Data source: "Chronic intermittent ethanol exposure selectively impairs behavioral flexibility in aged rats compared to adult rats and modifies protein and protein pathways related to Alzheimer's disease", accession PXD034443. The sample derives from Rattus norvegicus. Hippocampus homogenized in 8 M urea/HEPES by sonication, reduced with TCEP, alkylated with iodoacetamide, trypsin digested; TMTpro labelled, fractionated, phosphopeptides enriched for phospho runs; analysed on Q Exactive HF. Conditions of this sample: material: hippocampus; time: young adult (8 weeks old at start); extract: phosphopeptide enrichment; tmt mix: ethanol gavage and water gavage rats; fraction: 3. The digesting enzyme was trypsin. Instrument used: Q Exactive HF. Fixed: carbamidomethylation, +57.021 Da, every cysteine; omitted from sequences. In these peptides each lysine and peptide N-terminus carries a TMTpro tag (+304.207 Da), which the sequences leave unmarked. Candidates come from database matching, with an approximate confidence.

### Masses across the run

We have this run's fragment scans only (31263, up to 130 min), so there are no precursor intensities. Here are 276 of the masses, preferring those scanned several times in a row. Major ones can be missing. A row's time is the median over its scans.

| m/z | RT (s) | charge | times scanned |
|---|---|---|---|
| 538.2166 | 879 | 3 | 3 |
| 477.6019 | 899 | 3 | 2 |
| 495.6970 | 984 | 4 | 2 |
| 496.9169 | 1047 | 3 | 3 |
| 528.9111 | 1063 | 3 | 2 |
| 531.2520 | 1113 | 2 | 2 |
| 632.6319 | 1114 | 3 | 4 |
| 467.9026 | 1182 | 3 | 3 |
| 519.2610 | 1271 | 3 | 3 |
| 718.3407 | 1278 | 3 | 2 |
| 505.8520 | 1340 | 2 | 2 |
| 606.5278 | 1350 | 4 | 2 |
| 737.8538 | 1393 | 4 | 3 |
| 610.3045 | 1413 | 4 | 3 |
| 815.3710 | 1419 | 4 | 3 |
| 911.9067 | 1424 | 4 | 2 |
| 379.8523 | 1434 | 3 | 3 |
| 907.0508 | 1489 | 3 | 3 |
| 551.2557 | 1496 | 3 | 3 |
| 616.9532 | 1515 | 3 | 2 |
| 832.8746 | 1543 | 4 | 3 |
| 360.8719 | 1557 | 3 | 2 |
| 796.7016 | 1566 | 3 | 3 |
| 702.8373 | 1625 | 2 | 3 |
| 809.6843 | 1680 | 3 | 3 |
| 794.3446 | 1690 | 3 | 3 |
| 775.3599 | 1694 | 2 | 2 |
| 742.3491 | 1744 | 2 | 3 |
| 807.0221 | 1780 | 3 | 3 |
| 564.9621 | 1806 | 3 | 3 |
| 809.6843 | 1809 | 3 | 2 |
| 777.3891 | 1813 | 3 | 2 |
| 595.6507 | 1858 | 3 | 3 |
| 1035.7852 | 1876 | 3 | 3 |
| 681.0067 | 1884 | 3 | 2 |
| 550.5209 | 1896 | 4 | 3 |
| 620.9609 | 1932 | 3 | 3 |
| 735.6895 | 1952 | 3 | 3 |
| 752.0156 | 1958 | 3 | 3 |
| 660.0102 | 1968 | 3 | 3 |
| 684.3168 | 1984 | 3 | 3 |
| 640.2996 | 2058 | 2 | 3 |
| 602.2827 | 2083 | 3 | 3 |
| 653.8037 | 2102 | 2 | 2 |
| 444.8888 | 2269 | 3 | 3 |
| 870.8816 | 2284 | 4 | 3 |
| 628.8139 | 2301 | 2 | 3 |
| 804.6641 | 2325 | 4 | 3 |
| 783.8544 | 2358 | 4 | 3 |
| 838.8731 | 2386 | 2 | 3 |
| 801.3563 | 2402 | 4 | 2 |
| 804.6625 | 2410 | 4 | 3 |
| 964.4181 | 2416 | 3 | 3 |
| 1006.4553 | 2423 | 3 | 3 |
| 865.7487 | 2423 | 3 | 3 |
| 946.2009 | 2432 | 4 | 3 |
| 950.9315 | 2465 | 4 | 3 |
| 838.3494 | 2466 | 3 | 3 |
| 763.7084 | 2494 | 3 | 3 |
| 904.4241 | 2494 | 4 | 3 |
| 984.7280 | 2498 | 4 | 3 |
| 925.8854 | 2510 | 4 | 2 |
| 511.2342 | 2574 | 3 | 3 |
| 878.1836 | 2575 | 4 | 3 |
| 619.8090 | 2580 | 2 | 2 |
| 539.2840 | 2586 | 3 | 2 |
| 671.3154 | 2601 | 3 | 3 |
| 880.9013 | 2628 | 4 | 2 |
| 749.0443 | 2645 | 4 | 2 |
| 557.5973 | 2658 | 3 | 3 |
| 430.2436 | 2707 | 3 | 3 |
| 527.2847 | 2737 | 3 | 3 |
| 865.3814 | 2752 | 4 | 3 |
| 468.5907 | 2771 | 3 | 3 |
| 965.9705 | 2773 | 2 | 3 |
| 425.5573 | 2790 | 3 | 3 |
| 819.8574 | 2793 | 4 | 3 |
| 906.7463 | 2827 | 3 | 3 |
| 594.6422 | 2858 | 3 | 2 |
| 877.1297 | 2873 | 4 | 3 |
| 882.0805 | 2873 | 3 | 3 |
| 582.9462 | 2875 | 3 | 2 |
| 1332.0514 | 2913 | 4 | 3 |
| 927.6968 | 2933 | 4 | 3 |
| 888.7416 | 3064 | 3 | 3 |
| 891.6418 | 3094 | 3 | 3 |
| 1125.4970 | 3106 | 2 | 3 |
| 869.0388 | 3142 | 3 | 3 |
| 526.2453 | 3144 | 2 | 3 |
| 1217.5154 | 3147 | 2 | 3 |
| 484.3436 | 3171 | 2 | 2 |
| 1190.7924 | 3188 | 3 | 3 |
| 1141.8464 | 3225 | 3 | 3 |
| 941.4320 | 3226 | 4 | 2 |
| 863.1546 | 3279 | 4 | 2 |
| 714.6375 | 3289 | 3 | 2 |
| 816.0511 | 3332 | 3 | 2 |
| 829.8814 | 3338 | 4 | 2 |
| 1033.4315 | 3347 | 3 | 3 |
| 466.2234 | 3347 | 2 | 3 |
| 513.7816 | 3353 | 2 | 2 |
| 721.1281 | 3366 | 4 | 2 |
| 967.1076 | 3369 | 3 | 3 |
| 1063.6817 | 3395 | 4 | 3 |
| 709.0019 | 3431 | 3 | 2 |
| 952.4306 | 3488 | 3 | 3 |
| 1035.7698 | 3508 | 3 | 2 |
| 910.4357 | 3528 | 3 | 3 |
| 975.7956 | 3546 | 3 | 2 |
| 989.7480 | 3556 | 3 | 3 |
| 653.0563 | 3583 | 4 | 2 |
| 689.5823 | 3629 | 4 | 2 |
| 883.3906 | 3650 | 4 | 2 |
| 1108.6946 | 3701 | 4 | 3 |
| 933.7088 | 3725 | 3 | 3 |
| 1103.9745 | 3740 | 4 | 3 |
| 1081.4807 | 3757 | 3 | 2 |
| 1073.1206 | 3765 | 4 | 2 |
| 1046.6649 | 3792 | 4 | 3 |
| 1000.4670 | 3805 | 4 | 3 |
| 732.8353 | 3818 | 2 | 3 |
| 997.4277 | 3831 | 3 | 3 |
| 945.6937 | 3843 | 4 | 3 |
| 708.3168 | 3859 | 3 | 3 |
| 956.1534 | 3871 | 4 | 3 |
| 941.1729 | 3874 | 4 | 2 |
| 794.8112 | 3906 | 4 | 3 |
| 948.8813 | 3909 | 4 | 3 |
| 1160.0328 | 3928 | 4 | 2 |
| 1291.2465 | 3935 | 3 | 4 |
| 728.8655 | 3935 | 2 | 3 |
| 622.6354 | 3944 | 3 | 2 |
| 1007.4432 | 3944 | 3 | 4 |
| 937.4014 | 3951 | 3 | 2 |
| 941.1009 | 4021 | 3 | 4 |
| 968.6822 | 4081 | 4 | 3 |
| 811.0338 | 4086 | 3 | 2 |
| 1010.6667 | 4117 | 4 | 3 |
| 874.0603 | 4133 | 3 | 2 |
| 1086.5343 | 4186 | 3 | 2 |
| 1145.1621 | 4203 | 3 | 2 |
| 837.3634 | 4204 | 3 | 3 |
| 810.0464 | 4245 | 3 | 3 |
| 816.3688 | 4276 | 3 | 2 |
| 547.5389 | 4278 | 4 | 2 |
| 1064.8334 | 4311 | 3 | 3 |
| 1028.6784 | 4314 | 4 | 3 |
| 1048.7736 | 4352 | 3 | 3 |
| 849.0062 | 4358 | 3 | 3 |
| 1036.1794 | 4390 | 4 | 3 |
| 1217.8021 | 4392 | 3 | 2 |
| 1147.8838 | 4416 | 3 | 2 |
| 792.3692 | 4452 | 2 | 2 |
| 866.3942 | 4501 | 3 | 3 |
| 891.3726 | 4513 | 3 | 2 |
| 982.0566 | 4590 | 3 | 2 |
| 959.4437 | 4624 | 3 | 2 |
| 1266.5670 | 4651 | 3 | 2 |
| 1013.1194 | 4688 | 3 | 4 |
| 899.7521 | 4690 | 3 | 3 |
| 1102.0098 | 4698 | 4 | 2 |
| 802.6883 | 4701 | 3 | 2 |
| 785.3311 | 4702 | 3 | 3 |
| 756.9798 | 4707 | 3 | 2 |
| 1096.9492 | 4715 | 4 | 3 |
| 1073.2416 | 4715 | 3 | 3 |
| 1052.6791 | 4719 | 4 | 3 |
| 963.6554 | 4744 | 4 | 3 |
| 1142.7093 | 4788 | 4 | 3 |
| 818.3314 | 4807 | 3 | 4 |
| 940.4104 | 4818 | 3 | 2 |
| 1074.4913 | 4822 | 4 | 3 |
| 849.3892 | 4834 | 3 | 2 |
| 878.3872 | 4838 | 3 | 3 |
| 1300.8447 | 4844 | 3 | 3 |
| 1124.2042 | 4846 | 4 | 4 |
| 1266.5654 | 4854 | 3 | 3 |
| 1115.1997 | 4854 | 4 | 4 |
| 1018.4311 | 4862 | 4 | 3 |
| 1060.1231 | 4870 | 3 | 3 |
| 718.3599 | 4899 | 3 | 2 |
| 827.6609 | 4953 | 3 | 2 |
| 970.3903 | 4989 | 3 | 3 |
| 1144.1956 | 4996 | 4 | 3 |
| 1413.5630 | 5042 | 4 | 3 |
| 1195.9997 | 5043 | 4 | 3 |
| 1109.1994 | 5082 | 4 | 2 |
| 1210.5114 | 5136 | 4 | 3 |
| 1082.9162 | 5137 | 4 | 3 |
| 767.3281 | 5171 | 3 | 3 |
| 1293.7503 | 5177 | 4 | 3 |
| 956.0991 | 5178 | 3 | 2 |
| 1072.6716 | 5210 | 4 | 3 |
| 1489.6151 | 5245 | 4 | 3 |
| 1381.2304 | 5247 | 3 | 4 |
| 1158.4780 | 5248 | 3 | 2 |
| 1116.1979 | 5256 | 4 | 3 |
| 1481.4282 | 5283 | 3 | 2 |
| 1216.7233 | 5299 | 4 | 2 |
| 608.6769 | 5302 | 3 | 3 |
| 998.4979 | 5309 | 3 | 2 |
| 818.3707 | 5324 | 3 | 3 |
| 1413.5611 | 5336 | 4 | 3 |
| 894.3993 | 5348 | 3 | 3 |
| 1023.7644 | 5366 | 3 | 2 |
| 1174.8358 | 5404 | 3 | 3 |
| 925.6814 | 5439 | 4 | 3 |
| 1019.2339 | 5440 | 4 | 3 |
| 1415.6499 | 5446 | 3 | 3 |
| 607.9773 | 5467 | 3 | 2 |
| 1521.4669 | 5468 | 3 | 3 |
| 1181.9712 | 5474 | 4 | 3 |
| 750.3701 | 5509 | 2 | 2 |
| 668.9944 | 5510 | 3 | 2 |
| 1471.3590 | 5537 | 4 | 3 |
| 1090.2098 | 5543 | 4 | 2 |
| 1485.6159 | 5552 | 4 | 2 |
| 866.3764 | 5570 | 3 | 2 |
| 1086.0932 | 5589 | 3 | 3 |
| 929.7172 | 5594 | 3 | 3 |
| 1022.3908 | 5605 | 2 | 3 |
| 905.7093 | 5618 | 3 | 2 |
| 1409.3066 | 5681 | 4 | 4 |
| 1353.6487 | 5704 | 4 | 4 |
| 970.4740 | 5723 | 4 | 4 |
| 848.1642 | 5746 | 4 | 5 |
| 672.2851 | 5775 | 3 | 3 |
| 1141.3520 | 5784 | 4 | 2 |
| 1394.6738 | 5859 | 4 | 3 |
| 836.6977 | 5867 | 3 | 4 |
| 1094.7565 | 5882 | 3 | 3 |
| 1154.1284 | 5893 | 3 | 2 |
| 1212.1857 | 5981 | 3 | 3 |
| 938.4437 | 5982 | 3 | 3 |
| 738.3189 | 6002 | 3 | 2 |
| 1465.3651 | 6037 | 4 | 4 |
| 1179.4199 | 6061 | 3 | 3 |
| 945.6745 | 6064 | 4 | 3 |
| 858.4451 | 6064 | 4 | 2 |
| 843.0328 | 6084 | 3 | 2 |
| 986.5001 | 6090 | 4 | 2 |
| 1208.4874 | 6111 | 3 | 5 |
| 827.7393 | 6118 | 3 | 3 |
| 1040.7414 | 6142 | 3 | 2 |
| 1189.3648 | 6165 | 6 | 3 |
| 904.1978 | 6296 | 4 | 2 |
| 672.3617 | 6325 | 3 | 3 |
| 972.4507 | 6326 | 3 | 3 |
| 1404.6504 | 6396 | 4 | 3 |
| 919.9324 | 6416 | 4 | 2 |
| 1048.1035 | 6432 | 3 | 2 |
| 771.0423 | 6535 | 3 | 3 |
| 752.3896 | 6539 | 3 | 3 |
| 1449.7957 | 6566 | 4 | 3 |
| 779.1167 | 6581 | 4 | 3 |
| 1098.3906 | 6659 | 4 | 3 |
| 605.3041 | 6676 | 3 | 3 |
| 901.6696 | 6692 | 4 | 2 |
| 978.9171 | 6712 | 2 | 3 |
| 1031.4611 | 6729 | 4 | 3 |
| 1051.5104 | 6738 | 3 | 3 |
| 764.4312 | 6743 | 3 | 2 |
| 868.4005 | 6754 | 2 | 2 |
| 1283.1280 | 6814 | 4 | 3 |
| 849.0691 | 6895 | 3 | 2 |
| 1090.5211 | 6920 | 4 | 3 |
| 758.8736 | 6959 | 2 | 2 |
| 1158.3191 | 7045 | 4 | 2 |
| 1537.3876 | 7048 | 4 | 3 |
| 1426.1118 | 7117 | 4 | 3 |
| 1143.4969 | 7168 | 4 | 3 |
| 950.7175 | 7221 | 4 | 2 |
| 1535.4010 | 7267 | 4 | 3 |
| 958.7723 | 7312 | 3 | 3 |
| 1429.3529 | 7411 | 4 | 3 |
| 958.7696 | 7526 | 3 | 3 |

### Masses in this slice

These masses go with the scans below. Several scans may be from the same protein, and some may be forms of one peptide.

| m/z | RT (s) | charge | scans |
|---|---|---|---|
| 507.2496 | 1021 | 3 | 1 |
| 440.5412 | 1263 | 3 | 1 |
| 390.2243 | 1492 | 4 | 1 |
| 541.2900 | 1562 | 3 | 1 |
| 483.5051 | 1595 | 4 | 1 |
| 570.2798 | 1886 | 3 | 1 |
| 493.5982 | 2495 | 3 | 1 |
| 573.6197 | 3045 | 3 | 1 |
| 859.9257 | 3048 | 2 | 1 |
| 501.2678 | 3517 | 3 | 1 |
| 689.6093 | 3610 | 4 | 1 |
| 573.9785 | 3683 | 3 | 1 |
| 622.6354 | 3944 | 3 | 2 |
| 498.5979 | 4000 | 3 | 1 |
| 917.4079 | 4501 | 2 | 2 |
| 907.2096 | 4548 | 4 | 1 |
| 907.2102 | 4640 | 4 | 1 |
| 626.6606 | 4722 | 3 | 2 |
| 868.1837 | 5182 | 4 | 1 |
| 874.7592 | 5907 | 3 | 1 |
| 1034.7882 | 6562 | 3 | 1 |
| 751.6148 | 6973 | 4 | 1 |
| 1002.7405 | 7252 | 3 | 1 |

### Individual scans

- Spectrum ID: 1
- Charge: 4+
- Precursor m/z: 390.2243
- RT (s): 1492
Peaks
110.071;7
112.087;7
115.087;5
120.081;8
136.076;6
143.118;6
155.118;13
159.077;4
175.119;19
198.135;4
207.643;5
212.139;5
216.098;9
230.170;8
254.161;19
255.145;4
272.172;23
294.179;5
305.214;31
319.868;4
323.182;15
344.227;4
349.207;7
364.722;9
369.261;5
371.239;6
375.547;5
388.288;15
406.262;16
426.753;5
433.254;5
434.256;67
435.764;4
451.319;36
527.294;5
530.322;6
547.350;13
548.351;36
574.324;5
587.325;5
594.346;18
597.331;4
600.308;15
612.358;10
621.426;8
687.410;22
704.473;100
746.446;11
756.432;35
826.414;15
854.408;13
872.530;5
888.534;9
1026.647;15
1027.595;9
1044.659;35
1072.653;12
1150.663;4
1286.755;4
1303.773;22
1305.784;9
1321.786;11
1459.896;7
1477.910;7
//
Interpreted peaks:
mz,ion
451.319,y1
704.473,y3
375.547,y6+++
434.256,b1
687.410,b3
854.408,b4
344.227,y3-NH3++
1026.647,y6-H3PO4
756.432,b4-H3PO4
406.262,a1
826.414,a4
112.087,immonium R-NH3
305.214,cleaved tag
Sequence: EPRS(+79.97)PRK
Match probability: 0.50
Lower-ranked matches: -
From: Syntaxin-binding protein 5 (Stxbp5, Q9WU70), if the peptide is right

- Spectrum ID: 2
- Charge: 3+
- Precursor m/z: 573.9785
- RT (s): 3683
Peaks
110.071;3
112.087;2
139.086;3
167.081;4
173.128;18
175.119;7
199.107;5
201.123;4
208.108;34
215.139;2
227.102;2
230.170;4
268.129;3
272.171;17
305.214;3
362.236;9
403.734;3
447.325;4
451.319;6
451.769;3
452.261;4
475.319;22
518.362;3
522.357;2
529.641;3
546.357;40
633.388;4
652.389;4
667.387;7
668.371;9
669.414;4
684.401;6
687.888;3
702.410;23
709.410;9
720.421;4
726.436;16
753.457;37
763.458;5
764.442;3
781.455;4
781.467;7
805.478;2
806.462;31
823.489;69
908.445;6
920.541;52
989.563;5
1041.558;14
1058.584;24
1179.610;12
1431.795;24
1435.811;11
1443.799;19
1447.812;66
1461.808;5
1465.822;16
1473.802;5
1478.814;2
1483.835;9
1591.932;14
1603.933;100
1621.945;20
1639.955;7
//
Interpreted peaks:
mz,ion
175.119,y1
272.171,y2
669.414,y6
726.436,y7
823.489,y8
920.541,y9
362.236,b1
475.319,b2
546.357,b3
633.388,b4
652.389,y6-NH3
709.410,y7-NH3
806.462,y8-NH3
403.734,y8-NH3++
452.261,y9-NH3++
989.563,y10-H3PO4
702.410,b5-H3PO4
447.325,a2
518.362,a3
112.087,immonium R-NH3
305.214,cleaved tag
Sequence: GLASS(+79.97)PPGGALRPR
Match probability: 0.99
Lower-ranked matches: -
From: Proline-rich transmembrane protein 3 (Prrt3, D3ZWQ0)

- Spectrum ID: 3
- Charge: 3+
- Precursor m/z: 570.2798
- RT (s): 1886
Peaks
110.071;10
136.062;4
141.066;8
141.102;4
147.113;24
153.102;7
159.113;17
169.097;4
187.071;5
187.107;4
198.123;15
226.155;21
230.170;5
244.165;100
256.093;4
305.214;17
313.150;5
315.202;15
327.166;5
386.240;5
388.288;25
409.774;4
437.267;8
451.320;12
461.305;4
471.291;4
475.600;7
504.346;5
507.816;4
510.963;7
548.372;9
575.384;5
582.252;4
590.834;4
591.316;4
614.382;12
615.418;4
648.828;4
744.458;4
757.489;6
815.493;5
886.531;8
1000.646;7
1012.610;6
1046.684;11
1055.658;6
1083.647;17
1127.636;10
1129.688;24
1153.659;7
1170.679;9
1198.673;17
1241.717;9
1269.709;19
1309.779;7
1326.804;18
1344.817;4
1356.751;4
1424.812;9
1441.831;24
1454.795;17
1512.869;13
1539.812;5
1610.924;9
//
Interpreted peaks: none made
Sequence: not identified

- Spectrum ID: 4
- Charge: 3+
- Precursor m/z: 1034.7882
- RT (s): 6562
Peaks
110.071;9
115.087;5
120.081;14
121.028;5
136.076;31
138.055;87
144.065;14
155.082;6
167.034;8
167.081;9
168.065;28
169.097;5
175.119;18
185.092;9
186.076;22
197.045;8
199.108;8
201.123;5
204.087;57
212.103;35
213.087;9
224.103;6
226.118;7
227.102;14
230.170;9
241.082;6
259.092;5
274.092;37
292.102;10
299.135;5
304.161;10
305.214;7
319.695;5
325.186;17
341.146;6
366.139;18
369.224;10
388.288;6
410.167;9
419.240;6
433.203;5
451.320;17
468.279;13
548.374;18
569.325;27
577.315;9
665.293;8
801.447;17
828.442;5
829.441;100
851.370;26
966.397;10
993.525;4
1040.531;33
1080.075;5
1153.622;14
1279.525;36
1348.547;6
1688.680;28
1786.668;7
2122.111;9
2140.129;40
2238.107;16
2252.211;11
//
Interpreted peaks:
mz,ion
175.119,y1
304.161,y2
433.203,y3
665.293,y5
851.370,y6
966.397,y7
1279.525,y10
1786.668,y14
468.279,b1
569.325,b2
829.441,b4
1040.531,b6
1153.622,b7
1348.547,y11-H3PO4
1688.680,y14-H3PO4
801.447,a4
325.186,int PNL
341.146,int PDQ
136.076,immonium Y
305.214,cleaved tag
Sequence: YTPYPNLYPDQS(+79.97)PSEDWTMEER
Match probability: 0.98
Lower-ranked matches: -
From: Chloride channel protein (Clcn6, A6IU39)

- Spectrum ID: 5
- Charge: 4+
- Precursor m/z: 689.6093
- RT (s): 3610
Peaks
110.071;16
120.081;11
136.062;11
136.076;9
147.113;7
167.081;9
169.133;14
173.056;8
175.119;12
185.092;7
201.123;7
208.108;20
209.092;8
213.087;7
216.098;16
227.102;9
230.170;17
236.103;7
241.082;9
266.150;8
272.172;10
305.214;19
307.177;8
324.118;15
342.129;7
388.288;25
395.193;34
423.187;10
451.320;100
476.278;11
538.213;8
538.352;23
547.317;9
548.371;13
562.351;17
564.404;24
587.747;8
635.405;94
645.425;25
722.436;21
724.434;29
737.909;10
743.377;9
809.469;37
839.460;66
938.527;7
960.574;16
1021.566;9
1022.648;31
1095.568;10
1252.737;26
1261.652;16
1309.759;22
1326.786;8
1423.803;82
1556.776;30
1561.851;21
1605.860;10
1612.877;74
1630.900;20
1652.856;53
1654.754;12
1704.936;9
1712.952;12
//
Interpreted peaks:
mz,ion
451.320,y1
538.352,y2
635.405,y3
722.436,y4
809.469,y5
1022.648,b4
562.351,b5++
1252.737,b6
1309.759,b7
1423.803,b8
1652.856,b10-H3PO4
305.214,cleaved tag
Sequence: KDAVTEGNCS(+79.97)PVSSPSK
Match probability: 0.99
Lower-ranked matches: -
From: Similar to sphingosine kinase type 1-interacting protein (Predicted) (Sphkap, A6JWC2)

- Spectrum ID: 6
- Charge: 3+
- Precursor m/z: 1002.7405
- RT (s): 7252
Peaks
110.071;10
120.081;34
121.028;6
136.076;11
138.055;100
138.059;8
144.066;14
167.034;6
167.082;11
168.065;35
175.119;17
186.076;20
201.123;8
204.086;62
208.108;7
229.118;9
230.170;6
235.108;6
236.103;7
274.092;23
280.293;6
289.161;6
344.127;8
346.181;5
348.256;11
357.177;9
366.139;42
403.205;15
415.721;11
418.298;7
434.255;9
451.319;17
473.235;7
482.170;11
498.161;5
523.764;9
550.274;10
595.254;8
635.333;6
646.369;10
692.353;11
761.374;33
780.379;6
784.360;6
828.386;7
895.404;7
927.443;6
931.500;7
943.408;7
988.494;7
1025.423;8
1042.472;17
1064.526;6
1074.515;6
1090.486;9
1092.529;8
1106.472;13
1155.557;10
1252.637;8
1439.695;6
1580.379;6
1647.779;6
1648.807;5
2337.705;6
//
Interpreted peaks:
mz,ion
175.119,y1
289.161,y3
346.181,y4
403.205,y5
550.274,y6
828.386,y8
943.408,y9
1090.486,y10
434.255,b1
635.333,b4
692.353,b5
761.374,b6-H3PO4
1025.423,b8-H2O
1092.529,b9-H3PO4
120.081,immonium F
Sequence: EGGSGS(+79.97)PSFSS(+79.97)PM(+15.99)DIFDMFFGGGGR
Match probability: 0.80
Lower-ranked matches: EGGSGS(+79.97)PSFS(+79.97)SPM(+15.99)DIFDMFFGGGGR, probability 0.15
Localization is not certain.
From: DnaJ (Hsp40) homolog, subfamily A, member 4 (Dnaja4, Q4QR73)

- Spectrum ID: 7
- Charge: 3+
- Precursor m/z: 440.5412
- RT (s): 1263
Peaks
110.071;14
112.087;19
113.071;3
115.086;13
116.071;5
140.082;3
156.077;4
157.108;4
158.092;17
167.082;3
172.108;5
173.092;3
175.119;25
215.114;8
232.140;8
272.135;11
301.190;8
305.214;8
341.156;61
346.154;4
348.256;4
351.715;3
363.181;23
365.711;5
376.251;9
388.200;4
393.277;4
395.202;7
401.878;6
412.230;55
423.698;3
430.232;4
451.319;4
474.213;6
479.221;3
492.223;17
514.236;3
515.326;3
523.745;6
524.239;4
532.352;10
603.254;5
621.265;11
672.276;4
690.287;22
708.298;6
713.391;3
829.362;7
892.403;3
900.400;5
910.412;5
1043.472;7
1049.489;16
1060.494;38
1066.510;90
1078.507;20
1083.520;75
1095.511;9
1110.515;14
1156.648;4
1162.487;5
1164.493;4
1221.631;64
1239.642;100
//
Interpreted peaks:
mz,ion
175.119,y1
232.140,y2
363.181,y3
492.223,y4
621.265,y5
376.251,b1
532.352,b2
479.221,b5++
157.108,y1-H2O
158.092,y1-NH3
215.114,y2-NH3
346.154,y3-NH3
474.213,y4-H2O
603.254,y5-H2O
690.287,y6-H3PO4
423.698,y7-H3PO4++
515.326,b2-NH3
301.190,b3-H3PO4++
365.711,b4-H3PO4++
430.232,b5-H3PO4++
348.256,a1
112.087,immonium R-NH3
305.214,cleaved tag
Sequence: ARS(+79.97)EEMGR
Match probability: 0.99
Lower-ranked matches: -
From: Ubiquitin carboxyl-terminal hydrolase 8 (Usp8, D3ZN39)

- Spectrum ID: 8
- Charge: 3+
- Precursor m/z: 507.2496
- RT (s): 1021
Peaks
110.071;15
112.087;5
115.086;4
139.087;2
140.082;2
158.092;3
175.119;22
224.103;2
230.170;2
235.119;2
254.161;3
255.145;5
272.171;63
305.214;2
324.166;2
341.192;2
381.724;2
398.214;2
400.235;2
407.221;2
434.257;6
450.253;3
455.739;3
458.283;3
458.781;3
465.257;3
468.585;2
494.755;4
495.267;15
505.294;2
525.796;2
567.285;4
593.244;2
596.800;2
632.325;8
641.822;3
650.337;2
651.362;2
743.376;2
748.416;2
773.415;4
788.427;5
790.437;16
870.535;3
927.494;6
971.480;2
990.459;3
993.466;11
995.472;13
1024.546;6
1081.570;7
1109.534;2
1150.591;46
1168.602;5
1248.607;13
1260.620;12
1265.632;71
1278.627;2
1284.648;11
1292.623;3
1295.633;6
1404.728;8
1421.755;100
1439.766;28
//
Interpreted peaks:
mz,ion
175.119,y1
272.171,y2
593.244,y5
434.257,b1
505.294,b2
790.437,b4
927.494,b5
1024.546,b6
1081.570,b7
158.092,y1-NH3
254.161,y2-H2O
255.145,y2-NH3
341.192,y3-H3PO4
398.214,y4-H3PO4
495.267,y5-H3PO4
632.325,y6-H3PO4
788.427,y7-H3PO4
494.755,y9-H3PO4++
773.415,b4-NH3
455.739,b5-NH3++
1150.591,b8-H3PO4
235.119,int HP
110.071,immonium H
112.087,immonium R-NH3
305.214,cleaved tag
Sequence: EAERHPGS(+79.97)PR
Match probability: 0.99
Lower-ranked matches: -
From: Janus kinase and microtubule interacting protein 3 (Jakmip3, D3ZXX4)

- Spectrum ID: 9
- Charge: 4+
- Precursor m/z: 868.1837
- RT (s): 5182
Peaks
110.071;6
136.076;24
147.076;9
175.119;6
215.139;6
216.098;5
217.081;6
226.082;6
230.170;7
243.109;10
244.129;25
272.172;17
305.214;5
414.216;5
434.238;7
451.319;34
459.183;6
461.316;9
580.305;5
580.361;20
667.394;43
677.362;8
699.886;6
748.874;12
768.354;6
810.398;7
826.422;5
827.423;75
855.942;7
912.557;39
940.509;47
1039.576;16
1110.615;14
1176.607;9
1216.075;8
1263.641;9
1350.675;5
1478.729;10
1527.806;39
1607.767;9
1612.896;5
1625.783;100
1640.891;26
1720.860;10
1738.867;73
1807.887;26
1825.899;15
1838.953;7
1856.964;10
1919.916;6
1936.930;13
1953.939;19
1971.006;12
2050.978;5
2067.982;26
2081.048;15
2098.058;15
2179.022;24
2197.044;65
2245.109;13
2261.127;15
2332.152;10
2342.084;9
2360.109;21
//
Interpreted peaks:
mz,ion
451.319,y1
580.361,y2
667.394,y3
827.423,y4
414.216,y4++
940.509,y5
1039.576,y6
1110.615,y7
461.316,b1
748.874,b11++
1625.783,b12
1738.867,b13
1825.899,b14
2197.044,b17
2360.109,b18
1216.075,b19++
810.398,y4-NH3
912.557,b6-H3PO4
1176.607,b8-H2O
1263.641,b9-H2O
1350.675,b10-H2O
1478.729,b11-H2O
699.886,b11-H3PO4++
1527.806,b12-H3PO4
1607.767,b12-H2O
1640.891,b13-H3PO4
1720.860,b13-H2O
1807.887,b14-H2O
1856.964,b15-H3PO4
1936.930,b15-H2O
1971.006,b16-H3PO4
2050.978,b16-H2O
2179.022,b17-H2O
2342.084,b18-H2O
216.098,int SQ
217.081,int SE
243.109,int NQ
459.183,int SENQ
136.076,immonium Y
305.214,cleaved tag
Sequence: RPVSVS(+79.97)PSSSQEISENQYAVICSEK
Match probability: 0.85
Lower-ranked matches: RPVS(+79.97)VSPSSSQEISENQYAVICSEK, probability 0.10
Localization is not certain.
From: Syntaxin-binding protein 5 (Stxbp5, Q9WU70)

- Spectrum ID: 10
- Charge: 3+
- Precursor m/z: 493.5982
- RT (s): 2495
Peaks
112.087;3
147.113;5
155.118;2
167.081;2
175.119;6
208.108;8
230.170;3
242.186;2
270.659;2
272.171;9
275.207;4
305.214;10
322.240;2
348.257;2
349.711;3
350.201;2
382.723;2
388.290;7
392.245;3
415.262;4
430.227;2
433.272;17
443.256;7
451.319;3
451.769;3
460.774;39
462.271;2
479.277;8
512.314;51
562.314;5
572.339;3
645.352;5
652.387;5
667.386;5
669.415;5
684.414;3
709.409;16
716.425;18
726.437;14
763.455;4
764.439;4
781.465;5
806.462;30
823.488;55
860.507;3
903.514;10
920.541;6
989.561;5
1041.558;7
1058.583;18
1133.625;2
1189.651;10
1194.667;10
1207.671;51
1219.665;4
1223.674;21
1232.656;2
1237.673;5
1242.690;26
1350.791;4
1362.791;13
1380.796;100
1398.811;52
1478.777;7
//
Relative to scan 2, the neutral mass is about 241.14 Da lighter. The peaks in common include scan 2's y1, y2, y6, y7, y8 and y9. Shifted by that mass: scan 2's b4 to 392.245 (b1 here).
Interpreted peaks:
mz,ion
175.119,y1
272.171,y2
669.415,y6
726.437,y7
823.488,y8
920.541,y9
460.774,y9++
392.245,b1
652.387,y6-NH3
709.409,y7-NH3
806.462,y8-NH3
903.514,y9-NH3
989.561,y10-H3PO4
1478.777,p
112.087,immonium R-NH3
305.214,cleaved tag
Sequence: SS(+79.97)PPGGALRPR
Match probability: 0.99
Lower-ranked matches: -
From: Proline-rich transmembrane protein 3 (Prrt3, D3ZWQ0)

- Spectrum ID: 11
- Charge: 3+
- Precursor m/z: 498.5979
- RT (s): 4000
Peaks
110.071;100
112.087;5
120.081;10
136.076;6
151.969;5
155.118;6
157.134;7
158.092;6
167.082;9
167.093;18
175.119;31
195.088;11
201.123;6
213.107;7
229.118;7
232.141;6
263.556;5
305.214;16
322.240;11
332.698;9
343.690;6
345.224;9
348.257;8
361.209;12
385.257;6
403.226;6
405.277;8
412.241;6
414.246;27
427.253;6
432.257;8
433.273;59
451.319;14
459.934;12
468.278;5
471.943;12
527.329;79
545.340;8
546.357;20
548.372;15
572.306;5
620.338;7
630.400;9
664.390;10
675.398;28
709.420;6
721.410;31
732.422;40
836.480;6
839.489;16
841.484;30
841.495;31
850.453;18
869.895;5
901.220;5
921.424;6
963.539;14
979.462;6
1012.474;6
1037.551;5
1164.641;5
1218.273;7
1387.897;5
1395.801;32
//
Interpreted peaks:
mz,ion
175.119,y1
232.141,y2
345.224,y3
433.273,b1
546.357,b2
675.398,b3
732.422,b4
158.092,y1-NH3
414.246,y4-H3PO4
527.329,y5-H3PO4
664.390,y6-H3PO4
332.698,y6-H3PO4++
721.410,y7-H3PO4
361.209,y7-H3PO4++
850.453,y8-H3PO4
963.539,y9-H3PO4
405.277,a1
167.093,int GH-CO
195.088,int GH
110.071,immonium H
112.087,immonium R-NH3
305.214,cleaved tag
Sequence: QLEGHLS(+79.97)LGR
Match probability: 0.99
Lower-ranked matches: -
From: Peroxisomal biogenesis factor 11 beta (Pex11b, Q4KM24)

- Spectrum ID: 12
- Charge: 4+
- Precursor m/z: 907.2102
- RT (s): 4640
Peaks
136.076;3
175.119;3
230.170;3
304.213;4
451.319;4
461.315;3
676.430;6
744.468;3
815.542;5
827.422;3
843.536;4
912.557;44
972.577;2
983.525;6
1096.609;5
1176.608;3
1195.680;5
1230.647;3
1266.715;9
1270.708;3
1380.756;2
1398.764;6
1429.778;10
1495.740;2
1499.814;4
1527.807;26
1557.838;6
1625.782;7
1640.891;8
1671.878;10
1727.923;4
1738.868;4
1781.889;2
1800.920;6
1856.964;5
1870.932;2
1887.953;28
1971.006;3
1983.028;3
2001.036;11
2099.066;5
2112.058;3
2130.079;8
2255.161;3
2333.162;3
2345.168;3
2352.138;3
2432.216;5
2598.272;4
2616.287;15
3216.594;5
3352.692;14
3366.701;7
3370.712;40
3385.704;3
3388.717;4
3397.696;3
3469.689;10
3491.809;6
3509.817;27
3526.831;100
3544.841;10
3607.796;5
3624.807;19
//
Interpreted peaks:
mz,ion
451.319,y1
827.422,y4
461.315,b1
1781.889,b13
2345.168,y18-H2O
2255.161,b18-H3PO4
136.076,immonium Y
Sequence: RRPVSVS(+79.97)PSSSQEISENQYAVICSEK
Match probability: 0.20
Lower-ranked matches: RRPVSVSPSSS(+79.97)QEISENQYAVICSEK, probability 0.10; RRPVSVSPSS(+79.97)SQEISENQYAVICSEK, probability 0.10; RRPVSVSPSSSQEIS(+79.97)ENQYAVICSEK, probability 0.05
Localization is not certain.
From: Syntaxin-binding protein 5 (Stxbp5, Q9WU70), if the peptide is right

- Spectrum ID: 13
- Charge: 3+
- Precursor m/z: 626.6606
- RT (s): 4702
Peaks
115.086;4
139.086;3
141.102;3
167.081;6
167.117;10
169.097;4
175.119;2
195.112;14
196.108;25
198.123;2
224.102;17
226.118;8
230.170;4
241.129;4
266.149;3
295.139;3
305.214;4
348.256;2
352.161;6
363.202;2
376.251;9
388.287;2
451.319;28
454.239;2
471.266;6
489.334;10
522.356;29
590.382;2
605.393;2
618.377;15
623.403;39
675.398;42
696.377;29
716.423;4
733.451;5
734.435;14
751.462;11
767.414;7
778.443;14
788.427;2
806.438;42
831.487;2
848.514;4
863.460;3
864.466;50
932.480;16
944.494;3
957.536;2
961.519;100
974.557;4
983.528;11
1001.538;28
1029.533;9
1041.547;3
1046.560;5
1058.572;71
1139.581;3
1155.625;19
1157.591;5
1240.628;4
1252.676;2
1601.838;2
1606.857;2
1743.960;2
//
Interpreted peaks:
mz,ion
451.319,y1
522.356,y2
623.403,y3
751.462,y4
848.514,y5
376.251,b1
489.334,b2
618.377,b3
675.398,b4
806.438,b5
863.460,b6
605.393,y3-H2O
733.451,y4-H2O
734.435,y4-NH3
831.487,y5-NH3
974.557,y7-H3PO4
788.427,b5-H2O
932.480,b7-H3PO4
1029.533,b8-H3PO4
1157.591,b9-H3PO4
348.256,a1
590.382,a3
778.443,a5
305.214,cleaved tag
Sequence: ALEGMGS(+79.97)PQTAK
Match probability: 0.99
Lower-ranked matches: -
From: Clustered mitochondria protein homolog (Cluh, A0A0U1RRV5)

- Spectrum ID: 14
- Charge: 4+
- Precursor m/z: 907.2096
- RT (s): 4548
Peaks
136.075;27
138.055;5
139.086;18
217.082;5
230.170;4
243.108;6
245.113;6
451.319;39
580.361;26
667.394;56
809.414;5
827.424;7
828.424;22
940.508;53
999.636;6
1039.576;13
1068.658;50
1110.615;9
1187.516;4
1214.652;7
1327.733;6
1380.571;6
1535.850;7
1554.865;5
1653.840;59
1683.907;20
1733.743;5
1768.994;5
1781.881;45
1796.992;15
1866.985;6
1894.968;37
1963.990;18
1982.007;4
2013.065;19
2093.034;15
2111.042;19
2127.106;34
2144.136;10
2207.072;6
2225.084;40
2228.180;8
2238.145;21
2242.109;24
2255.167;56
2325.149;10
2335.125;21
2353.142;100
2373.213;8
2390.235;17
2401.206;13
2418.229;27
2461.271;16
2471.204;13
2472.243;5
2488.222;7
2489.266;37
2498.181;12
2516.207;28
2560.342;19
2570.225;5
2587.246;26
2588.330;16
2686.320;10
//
Compared with scan 9, this peptide measures about 156.10 Da heavier. Recurring here: scan 9's y1, y2, y3, y4, y5, y6 and y7. Shifted by that mass: scan 9's b12 to 1781.881 (b13 here), b13 to 1894.968 (b14 here), b14 to 1982.007 (b15 here), b17 to 2353.142 (b18 here), b18 to 2516.207 (b19 here).
Interpreted peaks:
mz,ion
451.319,y1
580.361,y2
667.394,y3
827.424,y4
940.508,y5
1039.576,y6
1110.615,y7
999.636,b6
1781.881,b13
1894.968,b14
1982.007,b15
2111.042,b16
2225.084,b17
2353.142,b18
2516.207,b19
2587.246,b20
2686.320,b21
809.414,y4-H2O
1068.658,b7-H3PO4
1554.865,b12-H3PO4
1683.907,b13-H3PO4
1796.992,b14-H3PO4
1963.990,b15-H2O
2013.065,b16-H3PO4
2093.034,b16-H2O
2127.106,b17-H3PO4
2207.072,b17-H2O
2255.167,b18-H3PO4
2335.125,b18-H2O
2418.229,b19-H3PO4
2498.181,b19-H2O
2489.266,b20-H3PO4
2570.225,b20-NH3
2588.330,b21-H3PO4
2325.149,a18
2488.222,a19
217.082,int SE
243.108,int NQ
136.075,immonium Y
Sequence: RRPVSVS(+79.97)PSSSQEISENQYAVICSEK
Match probability: 0.80
Lower-ranked matches: RRPVSVSPSSS(+79.97)QEISENQYAVICSEK, probability 0.05; RRPVSVSPSS(+79.97)SQEISENQYAVICSEK, probability 0.05
Localization is not certain.
From: Syntaxin-binding protein 5 (Stxbp5, Q9WU70)

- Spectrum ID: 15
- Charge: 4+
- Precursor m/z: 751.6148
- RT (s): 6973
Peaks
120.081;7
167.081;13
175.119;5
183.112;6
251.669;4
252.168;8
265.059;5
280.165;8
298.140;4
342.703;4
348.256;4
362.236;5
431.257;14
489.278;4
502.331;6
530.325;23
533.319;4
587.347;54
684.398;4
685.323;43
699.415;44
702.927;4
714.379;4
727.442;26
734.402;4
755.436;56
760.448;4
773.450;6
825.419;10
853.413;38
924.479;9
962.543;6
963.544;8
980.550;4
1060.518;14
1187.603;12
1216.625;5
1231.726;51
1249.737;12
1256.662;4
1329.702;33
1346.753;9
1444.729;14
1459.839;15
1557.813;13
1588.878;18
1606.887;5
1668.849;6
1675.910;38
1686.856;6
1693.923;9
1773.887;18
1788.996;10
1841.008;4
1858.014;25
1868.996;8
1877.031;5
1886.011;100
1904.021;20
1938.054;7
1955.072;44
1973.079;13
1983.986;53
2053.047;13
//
Interpreted peaks:
mz,ion
175.119,y1
489.278,y4
699.415,y6
1060.518,y9
1216.625,y10
1329.702,y11
1444.729,y12
1557.813,y13
1686.856,y14
1773.887,y15
362.236,b1
685.323,b4
853.413,b6
962.543,y9-H3PO4
1231.726,y11-H3PO4
1346.753,y12-H3PO4
1459.839,y13-H3PO4
1588.878,y14-H3PO4
1668.849,y14-H2O
1675.910,y15-H3PO4
1788.996,y16-H3PO4
2053.047,y18-H3PO4
431.257,b2-H3PO4
530.325,b3-H3PO4
587.347,b4-H3PO4
684.398,b5-H3PO4
755.436,b6-H3PO4
825.419,a6
265.059,int PS(+79.97)
Sequence: GS(+79.97)VGPAPS(+79.97)LSELDLRPPS(+79.97)PINLSR
Match probability: 0.98
Lower-ranked matches: -
From: Proline-rich transmembrane protein 3 (Prrt3, D3ZWQ0)

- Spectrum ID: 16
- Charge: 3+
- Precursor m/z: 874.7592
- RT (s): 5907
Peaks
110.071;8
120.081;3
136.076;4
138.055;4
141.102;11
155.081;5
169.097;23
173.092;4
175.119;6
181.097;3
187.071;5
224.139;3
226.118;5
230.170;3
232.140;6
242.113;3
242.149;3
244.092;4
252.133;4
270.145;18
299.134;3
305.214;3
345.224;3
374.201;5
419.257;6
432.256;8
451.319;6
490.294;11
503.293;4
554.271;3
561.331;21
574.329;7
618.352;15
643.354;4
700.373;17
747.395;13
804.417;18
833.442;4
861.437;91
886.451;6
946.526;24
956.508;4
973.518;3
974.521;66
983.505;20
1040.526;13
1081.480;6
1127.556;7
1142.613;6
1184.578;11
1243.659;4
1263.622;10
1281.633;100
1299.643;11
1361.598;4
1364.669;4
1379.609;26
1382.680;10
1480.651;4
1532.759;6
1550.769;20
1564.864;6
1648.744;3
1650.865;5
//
Interpreted peaks:
mz,ion
175.119,y1
232.140,y2
345.224,y3
432.256,y4
503.293,y5
574.329,y6
1081.480,y10
1379.609,y14
1480.651,y15
1648.744,y17
419.257,b1
490.294,b2
561.331,b3
618.352,b4
747.395,b5
804.417,b6
861.437,b7
974.521,b8
1142.613,b10
1243.659,b11
643.354,y7-H3PO4
700.373,y8-H3PO4
886.451,y9-H3PO4
983.505,y10-H3PO4
1040.526,y11-H3PO4
1127.556,y12-H3PO4
1184.578,y13-H3PO4
1281.633,y14-H3PO4
1361.598,y14-H2O
1382.680,y15-H3PO4
1550.769,y17-H3PO4
956.508,b8-H2O
833.442,a7
946.526,a8
141.102,int PA-CO
155.081,int PG
169.097,int PA
173.092,int AT
187.071,int GE
242.113,int PGS
244.092,int GEG
252.133,int PAT-H2O
270.145,int PAT
299.134,int PGSG
305.214,cleaved tag
Sequence: NAAGEGGLPATPGSGPWGS(+79.97)AASLGR
Match probability: 0.99
Lower-ranked matches: -
From: Proline-rich transmembrane protein 3 (Prrt3, D3ZWQ0)

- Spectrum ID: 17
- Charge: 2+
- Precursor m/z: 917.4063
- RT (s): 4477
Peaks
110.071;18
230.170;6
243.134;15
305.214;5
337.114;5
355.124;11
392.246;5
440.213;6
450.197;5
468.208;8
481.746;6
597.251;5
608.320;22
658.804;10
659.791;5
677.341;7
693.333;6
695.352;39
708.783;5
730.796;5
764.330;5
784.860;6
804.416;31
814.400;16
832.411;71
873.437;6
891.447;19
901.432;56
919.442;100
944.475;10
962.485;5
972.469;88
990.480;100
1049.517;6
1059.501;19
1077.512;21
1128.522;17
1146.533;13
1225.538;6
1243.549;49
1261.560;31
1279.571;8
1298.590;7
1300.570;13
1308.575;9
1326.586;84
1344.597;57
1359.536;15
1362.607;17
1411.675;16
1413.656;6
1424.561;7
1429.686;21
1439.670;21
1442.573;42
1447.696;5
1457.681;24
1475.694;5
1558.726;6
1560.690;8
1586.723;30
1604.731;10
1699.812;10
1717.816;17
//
Interpreted peaks:
mz,ion
1442.573,y13
392.246,b1
608.320,b3
695.352,b4
832.411,b5
919.442,b6
990.480,b7
1077.512,b8
1359.536,b10
730.796,b11++
243.134,y2-H2O
1128.522,y11-H3PO4
1344.597,y13-H3PO4
1424.561,y13-H2O
677.341,b4-H2O
814.400,b5-H2O
901.432,b6-H2O
972.469,b7-H2O
1059.501,b8-H2O
1146.533,b9-H3PO4
1261.560,b10-H3PO4
1362.607,b11-H3PO4
1475.694,b12-H3PO4
1604.731,b13-H3PO4
804.416,a5
891.447,a6
962.485,a7
1049.517,a8
110.071,immonium H
305.214,cleaved tag
Sequence: SSESHSASS(+79.97)DTIEL
Match probability: 0.70
Lower-ranked matches: SSESHSASSDT(+79.97)IEL, probability 0.25
Localization is not certain.
From: Proline-rich transmembrane protein 3 (Prrt3, D3ZWQ0)

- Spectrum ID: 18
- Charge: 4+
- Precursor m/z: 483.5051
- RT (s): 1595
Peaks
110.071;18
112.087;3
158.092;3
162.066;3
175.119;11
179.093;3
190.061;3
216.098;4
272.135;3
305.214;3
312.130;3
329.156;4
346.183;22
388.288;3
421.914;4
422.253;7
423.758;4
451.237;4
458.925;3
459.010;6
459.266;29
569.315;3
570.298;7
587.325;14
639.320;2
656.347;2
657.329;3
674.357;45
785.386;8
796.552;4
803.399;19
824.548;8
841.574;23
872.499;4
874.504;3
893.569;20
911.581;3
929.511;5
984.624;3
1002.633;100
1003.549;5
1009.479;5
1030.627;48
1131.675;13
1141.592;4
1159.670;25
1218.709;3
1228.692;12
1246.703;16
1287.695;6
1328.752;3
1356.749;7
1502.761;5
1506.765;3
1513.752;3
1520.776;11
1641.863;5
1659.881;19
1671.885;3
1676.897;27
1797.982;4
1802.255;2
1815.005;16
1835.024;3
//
Interpreted peaks:
mz,ion
175.119,y1
346.183,y3
459.266,y4
587.325,y5
674.357,y6
803.399,y7
824.548,b2
158.092,y1-NH3
272.135,y2-NH3
329.156,y3-NH3
570.298,y5-NH3
656.347,y6-H2O
657.329,y6-NH3
785.386,y7-H2O
1009.479,y9-H3PO4
893.569,b3-H3PO4
1030.627,b4-H3PO4
1159.670,b5-H3PO4
1246.703,b6-H3PO4
796.552,a2
459.010,p-H3PO4++++
216.098,int SQ
110.071,immonium H
112.087,immonium R-NH3
305.214,cleaved tag
Sequence: SKS(+79.97)HESQLGNR
Match probability: 0.95
Lower-ranked matches: -
From: Kinase suppressor of ras 1 (Ksr1, A0A8I6AAT0)

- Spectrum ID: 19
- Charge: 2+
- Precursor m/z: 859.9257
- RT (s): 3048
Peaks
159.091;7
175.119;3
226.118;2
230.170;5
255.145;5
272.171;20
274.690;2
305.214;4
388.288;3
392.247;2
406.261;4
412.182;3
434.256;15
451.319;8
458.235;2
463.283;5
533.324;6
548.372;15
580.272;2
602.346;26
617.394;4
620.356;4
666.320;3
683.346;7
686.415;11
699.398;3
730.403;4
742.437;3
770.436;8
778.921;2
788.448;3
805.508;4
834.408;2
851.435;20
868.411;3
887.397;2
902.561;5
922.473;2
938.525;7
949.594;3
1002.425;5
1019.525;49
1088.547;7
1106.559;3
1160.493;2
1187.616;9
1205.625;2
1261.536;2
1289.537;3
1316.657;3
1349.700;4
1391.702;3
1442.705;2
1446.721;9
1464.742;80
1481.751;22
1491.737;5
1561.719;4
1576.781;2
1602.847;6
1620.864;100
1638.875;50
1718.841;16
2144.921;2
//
Interpreted peaks:
mz,ion
175.119,y1
272.171,y2
458.235,y4
683.346,y6
851.435,y8
922.473,y9
1019.525,y10
434.256,b1
533.324,b2
868.411,b5
255.145,y2-NH3
666.320,y6-NH3
834.408,y8-NH3
1088.547,y11-H3PO4
1187.616,y12-H3PO4
602.346,b3-H3PO4
699.398,b4-H3PO4
770.436,b5-H3PO4
938.525,b7-H3PO4
1349.700,b11-H3PO4
406.261,a1
1718.841,p
412.182,int PQGE
580.272,int PAPQGE
305.214,cleaved tag
Sequence: EVS(+79.97)PAPAPQGEPR
Match probability: 0.99
Lower-ranked matches: -
From: PHD and RING finger domain-containing protein 1 (Phrf1, Q63625)

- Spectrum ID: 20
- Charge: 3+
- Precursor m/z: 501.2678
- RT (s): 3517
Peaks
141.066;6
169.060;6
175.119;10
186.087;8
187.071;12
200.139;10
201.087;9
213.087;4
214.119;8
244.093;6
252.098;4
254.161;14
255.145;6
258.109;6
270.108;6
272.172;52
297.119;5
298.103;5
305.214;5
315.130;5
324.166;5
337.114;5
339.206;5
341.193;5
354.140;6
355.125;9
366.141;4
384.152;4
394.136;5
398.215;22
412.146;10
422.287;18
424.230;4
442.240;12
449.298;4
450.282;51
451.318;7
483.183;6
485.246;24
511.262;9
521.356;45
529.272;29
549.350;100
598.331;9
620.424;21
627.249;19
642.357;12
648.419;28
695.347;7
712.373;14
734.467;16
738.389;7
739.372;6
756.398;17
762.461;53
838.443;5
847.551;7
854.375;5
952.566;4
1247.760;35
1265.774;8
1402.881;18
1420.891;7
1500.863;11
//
Interpreted peaks:
mz,ion
175.119,y1
627.249,y4
854.375,y7
648.419,b3
762.461,b5
642.357,y5-H3PO4
756.398,y7-H3PO4
620.424,a3
305.214,cleaved tag
Sequence: VLMGGLRDT(+79.97)R
Match probability: 0.85
Lower-ranked matches: -
From: E3 ubiquitin-protein ligase pellino homolog (Peli2, A0A8I5YCN0)

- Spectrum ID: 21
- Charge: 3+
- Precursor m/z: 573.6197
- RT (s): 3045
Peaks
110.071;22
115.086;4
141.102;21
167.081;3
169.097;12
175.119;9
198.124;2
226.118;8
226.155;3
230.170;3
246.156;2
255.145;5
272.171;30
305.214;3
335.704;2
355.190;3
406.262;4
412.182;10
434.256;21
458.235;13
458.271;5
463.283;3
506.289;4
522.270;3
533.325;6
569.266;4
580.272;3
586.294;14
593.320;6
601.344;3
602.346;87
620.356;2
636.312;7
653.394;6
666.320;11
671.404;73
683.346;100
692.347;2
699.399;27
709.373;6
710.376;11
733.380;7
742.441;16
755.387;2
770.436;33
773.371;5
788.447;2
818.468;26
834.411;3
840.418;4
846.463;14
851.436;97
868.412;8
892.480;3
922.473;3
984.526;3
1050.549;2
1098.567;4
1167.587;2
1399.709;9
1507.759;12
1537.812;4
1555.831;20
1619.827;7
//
Same neutral mass as scan 19, in a different charge state and at about the same time. Recurring here: that scan's b2, b5, y1, y2, y4, y6, y8 and y9.
Interpreted peaks:
mz,ion
175.119,y1
272.171,y2
458.235,y4
586.294,y5
683.346,y6
851.436,y8
922.473,y9
434.256,b1
533.325,b2
868.412,b5
255.145,y2-NH3
569.266,y5-NH3
666.320,y6-NH3
834.411,y8-NH3
602.346,b3-H3PO4
699.399,b4-H3PO4
770.436,b5-H3PO4
406.262,a1
840.418,a5
141.102,int PA-CO
169.097,int PA
198.124,int PQ-CO
226.118,int PQ
412.182,int PQGE
580.272,int PAPQGE
305.214,cleaved tag
Sequence: EVS(+79.97)PAPAPQGEPR
Match probability: 0.99
Lower-ranked matches: -
From: PHD and RING finger domain-containing protein 1 (Phrf1, Q63625)

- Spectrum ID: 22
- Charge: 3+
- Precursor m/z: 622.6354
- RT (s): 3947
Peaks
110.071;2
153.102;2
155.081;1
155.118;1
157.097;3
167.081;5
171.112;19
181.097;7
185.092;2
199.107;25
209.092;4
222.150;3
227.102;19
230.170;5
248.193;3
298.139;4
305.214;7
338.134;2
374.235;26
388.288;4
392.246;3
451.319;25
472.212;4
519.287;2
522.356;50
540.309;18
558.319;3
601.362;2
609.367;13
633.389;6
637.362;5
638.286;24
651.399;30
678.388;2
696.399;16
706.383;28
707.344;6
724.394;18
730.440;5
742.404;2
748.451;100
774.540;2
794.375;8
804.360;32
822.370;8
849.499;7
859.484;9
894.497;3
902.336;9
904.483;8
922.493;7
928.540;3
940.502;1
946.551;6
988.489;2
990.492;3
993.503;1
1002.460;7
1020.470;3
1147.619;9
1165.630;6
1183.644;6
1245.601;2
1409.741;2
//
Interpreted peaks:
mz,ion
451.319,y1
522.356,y2
651.399,y3
748.451,y4
849.499,y5
946.551,y6
472.212,b1
633.389,y3-H2O
730.440,y4-H2O
928.540,y6-H2O
638.286,b3-H3PO4
822.370,b5-H3PO4
902.336,b5-H2O
1020.470,b7-H3PO4
157.097,int PS-CO
167.081,int PS-H2O
171.112,int PT-CO
181.097,int PT-H2O
185.092,int PS
199.107,int PT
209.092,int PE-H2O
227.102,int PE
298.139,int PEA
305.214,cleaved tag
Sequence: S(+79.97)PS(+79.97)PSPTPEAK
Match probability: 0.55
Lower-ranked matches: S(+79.97)PSPS(+79.97)PTPEAK, probability 0.40
Localization is not certain.
From: SWI/SNF related, matrix associated, actin dependent regulator of chromatin, subfamily c, member 2 (Smarcc2, D4A510)

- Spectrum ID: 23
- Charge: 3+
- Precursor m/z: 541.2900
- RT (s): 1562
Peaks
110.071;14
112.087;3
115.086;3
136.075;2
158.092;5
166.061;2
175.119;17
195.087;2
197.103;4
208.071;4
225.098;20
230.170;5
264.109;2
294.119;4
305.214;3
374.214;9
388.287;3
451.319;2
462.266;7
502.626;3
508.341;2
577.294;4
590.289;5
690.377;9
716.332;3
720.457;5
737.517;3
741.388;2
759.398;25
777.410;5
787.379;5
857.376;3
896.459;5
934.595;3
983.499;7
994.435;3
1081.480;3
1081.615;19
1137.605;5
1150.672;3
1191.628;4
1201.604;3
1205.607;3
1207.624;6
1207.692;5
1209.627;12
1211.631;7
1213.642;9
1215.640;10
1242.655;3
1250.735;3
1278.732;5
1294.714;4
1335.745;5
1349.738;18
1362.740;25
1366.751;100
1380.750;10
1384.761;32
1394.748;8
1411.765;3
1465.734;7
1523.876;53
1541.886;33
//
Interpreted peaks:
mz,ion
175.119,y1
374.214,y4
590.289,y6
737.517,b1
158.092,y1-NH3
716.332,y8-H3PO4
787.379,y9-H3PO4
934.595,b4-H3PO4
1150.672,b6-H3PO4
1207.692,b7-H3PO4
1278.732,b8-H3PO4
112.087,immonium R-NH3
305.214,cleaved tag
Sequence: KAGS(+79.97)SEGAAR
Match probability: 0.90
Lower-ranked matches: -
From: PNMA family member 8B (Pnma8b, D3ZQN3)

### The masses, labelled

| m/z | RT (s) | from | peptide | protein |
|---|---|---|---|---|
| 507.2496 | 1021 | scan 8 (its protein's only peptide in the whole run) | EAERHPGS(+79.97)PR | Jakmip3 (rests on one peptide) |
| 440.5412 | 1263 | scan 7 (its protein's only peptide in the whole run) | ARS(+79.97)EEMGR | Usp8 (rests on one peptide) |
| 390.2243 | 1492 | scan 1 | EPRS(+79.97)PRK (uncertain) | Stxbp5, if the peptide is right |
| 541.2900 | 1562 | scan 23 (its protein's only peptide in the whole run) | KAGS(+79.97)SEGAAR | Pnma8b (rests on one peptide) |
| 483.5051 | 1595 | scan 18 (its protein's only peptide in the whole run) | SKS(+79.97)HESQLGNR | Ksr1 (rests on one peptide) |
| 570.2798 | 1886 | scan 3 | unlabelled | - |
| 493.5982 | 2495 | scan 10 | SS(+79.97)PPGGALRPR | Prrt3 |
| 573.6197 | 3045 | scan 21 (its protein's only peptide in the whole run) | EVS(+79.97)PAPAPQGEPR | Phrf1 (rests on one peptide) |
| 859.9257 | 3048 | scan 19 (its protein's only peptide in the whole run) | EVS(+79.97)PAPAPQGEPR | Phrf1 (rests on one peptide) |
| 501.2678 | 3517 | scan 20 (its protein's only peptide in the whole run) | VLMGGLRDT(+79.97)R | Peli2 (rests on one peptide) |
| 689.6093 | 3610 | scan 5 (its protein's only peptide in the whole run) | KDAVTEGNCS(+79.97)PVSSPSK | Sphkap (rests on one peptide) |
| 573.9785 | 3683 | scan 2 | GLASS(+79.97)PPGGALRPR | Prrt3 |
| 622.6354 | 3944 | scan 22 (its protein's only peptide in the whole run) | S(+79.97)PS(+79.97)PSPTPEAK (site uncertain) | Smarcc2 (rests on one peptide) |
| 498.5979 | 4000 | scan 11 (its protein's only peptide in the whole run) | QLEGHLS(+79.97)LGR | Pex11b (rests on one peptide) |
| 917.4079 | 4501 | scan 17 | SSESHSASS(+79.97)DTIEL (site uncertain) | Prrt3 |
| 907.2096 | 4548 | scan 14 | RRPVSVS(+79.97)PSSSQEISENQYAVICSEK (site uncertain) | Stxbp5 |
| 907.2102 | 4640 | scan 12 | RRPVSVS(+79.97)PSSSQEISENQYAVICSEK (only a guess) | Stxbp5, if the peptide is right |
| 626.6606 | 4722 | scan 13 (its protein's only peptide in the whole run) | ALEGMGS(+79.97)PQTAK | Cluh (rests on one peptide) |
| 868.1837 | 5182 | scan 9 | RPVSVS(+79.97)PSSSQEISENQYAVICSEK (site uncertain) | Stxbp5 |
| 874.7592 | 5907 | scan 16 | NAAGEGGLPATPGSGPWGS(+79.97)AASLGR | Prrt3 |
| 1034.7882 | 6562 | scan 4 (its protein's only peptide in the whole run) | YTPYPNLYPDQS(+79.97)PSEDWTMEER | Clcn6 (rests on one peptide) |
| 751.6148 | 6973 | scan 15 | GS(+79.97)VGPAPS(+79.97)LSELDLRPPS(+79.97)PINLSR | Prrt3 |
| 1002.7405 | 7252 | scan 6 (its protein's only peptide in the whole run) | EGGSGS(+79.97)PSFSS(+79.97)PM(+15.99)DIFDMFFGGGGR (site uncertain) | Dnaja4 (rests on one peptide) |

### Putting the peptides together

- Scans 2, 10, 15, 16 and 17: 5 peptides of Proline-rich transmembrane protein 3 (Prrt3, D3ZWQ0). These scans cover residues 752-776, 787-810, 834-847 and 965-978 of its 978 residues.
- Scans 9 and 14: 2 peptides of Syntaxin-binding protein 5 (Stxbp5, Q9WU70). These scans cover residues 897-922 of its 1152 residues. Scans 1 and 12 may belong here too.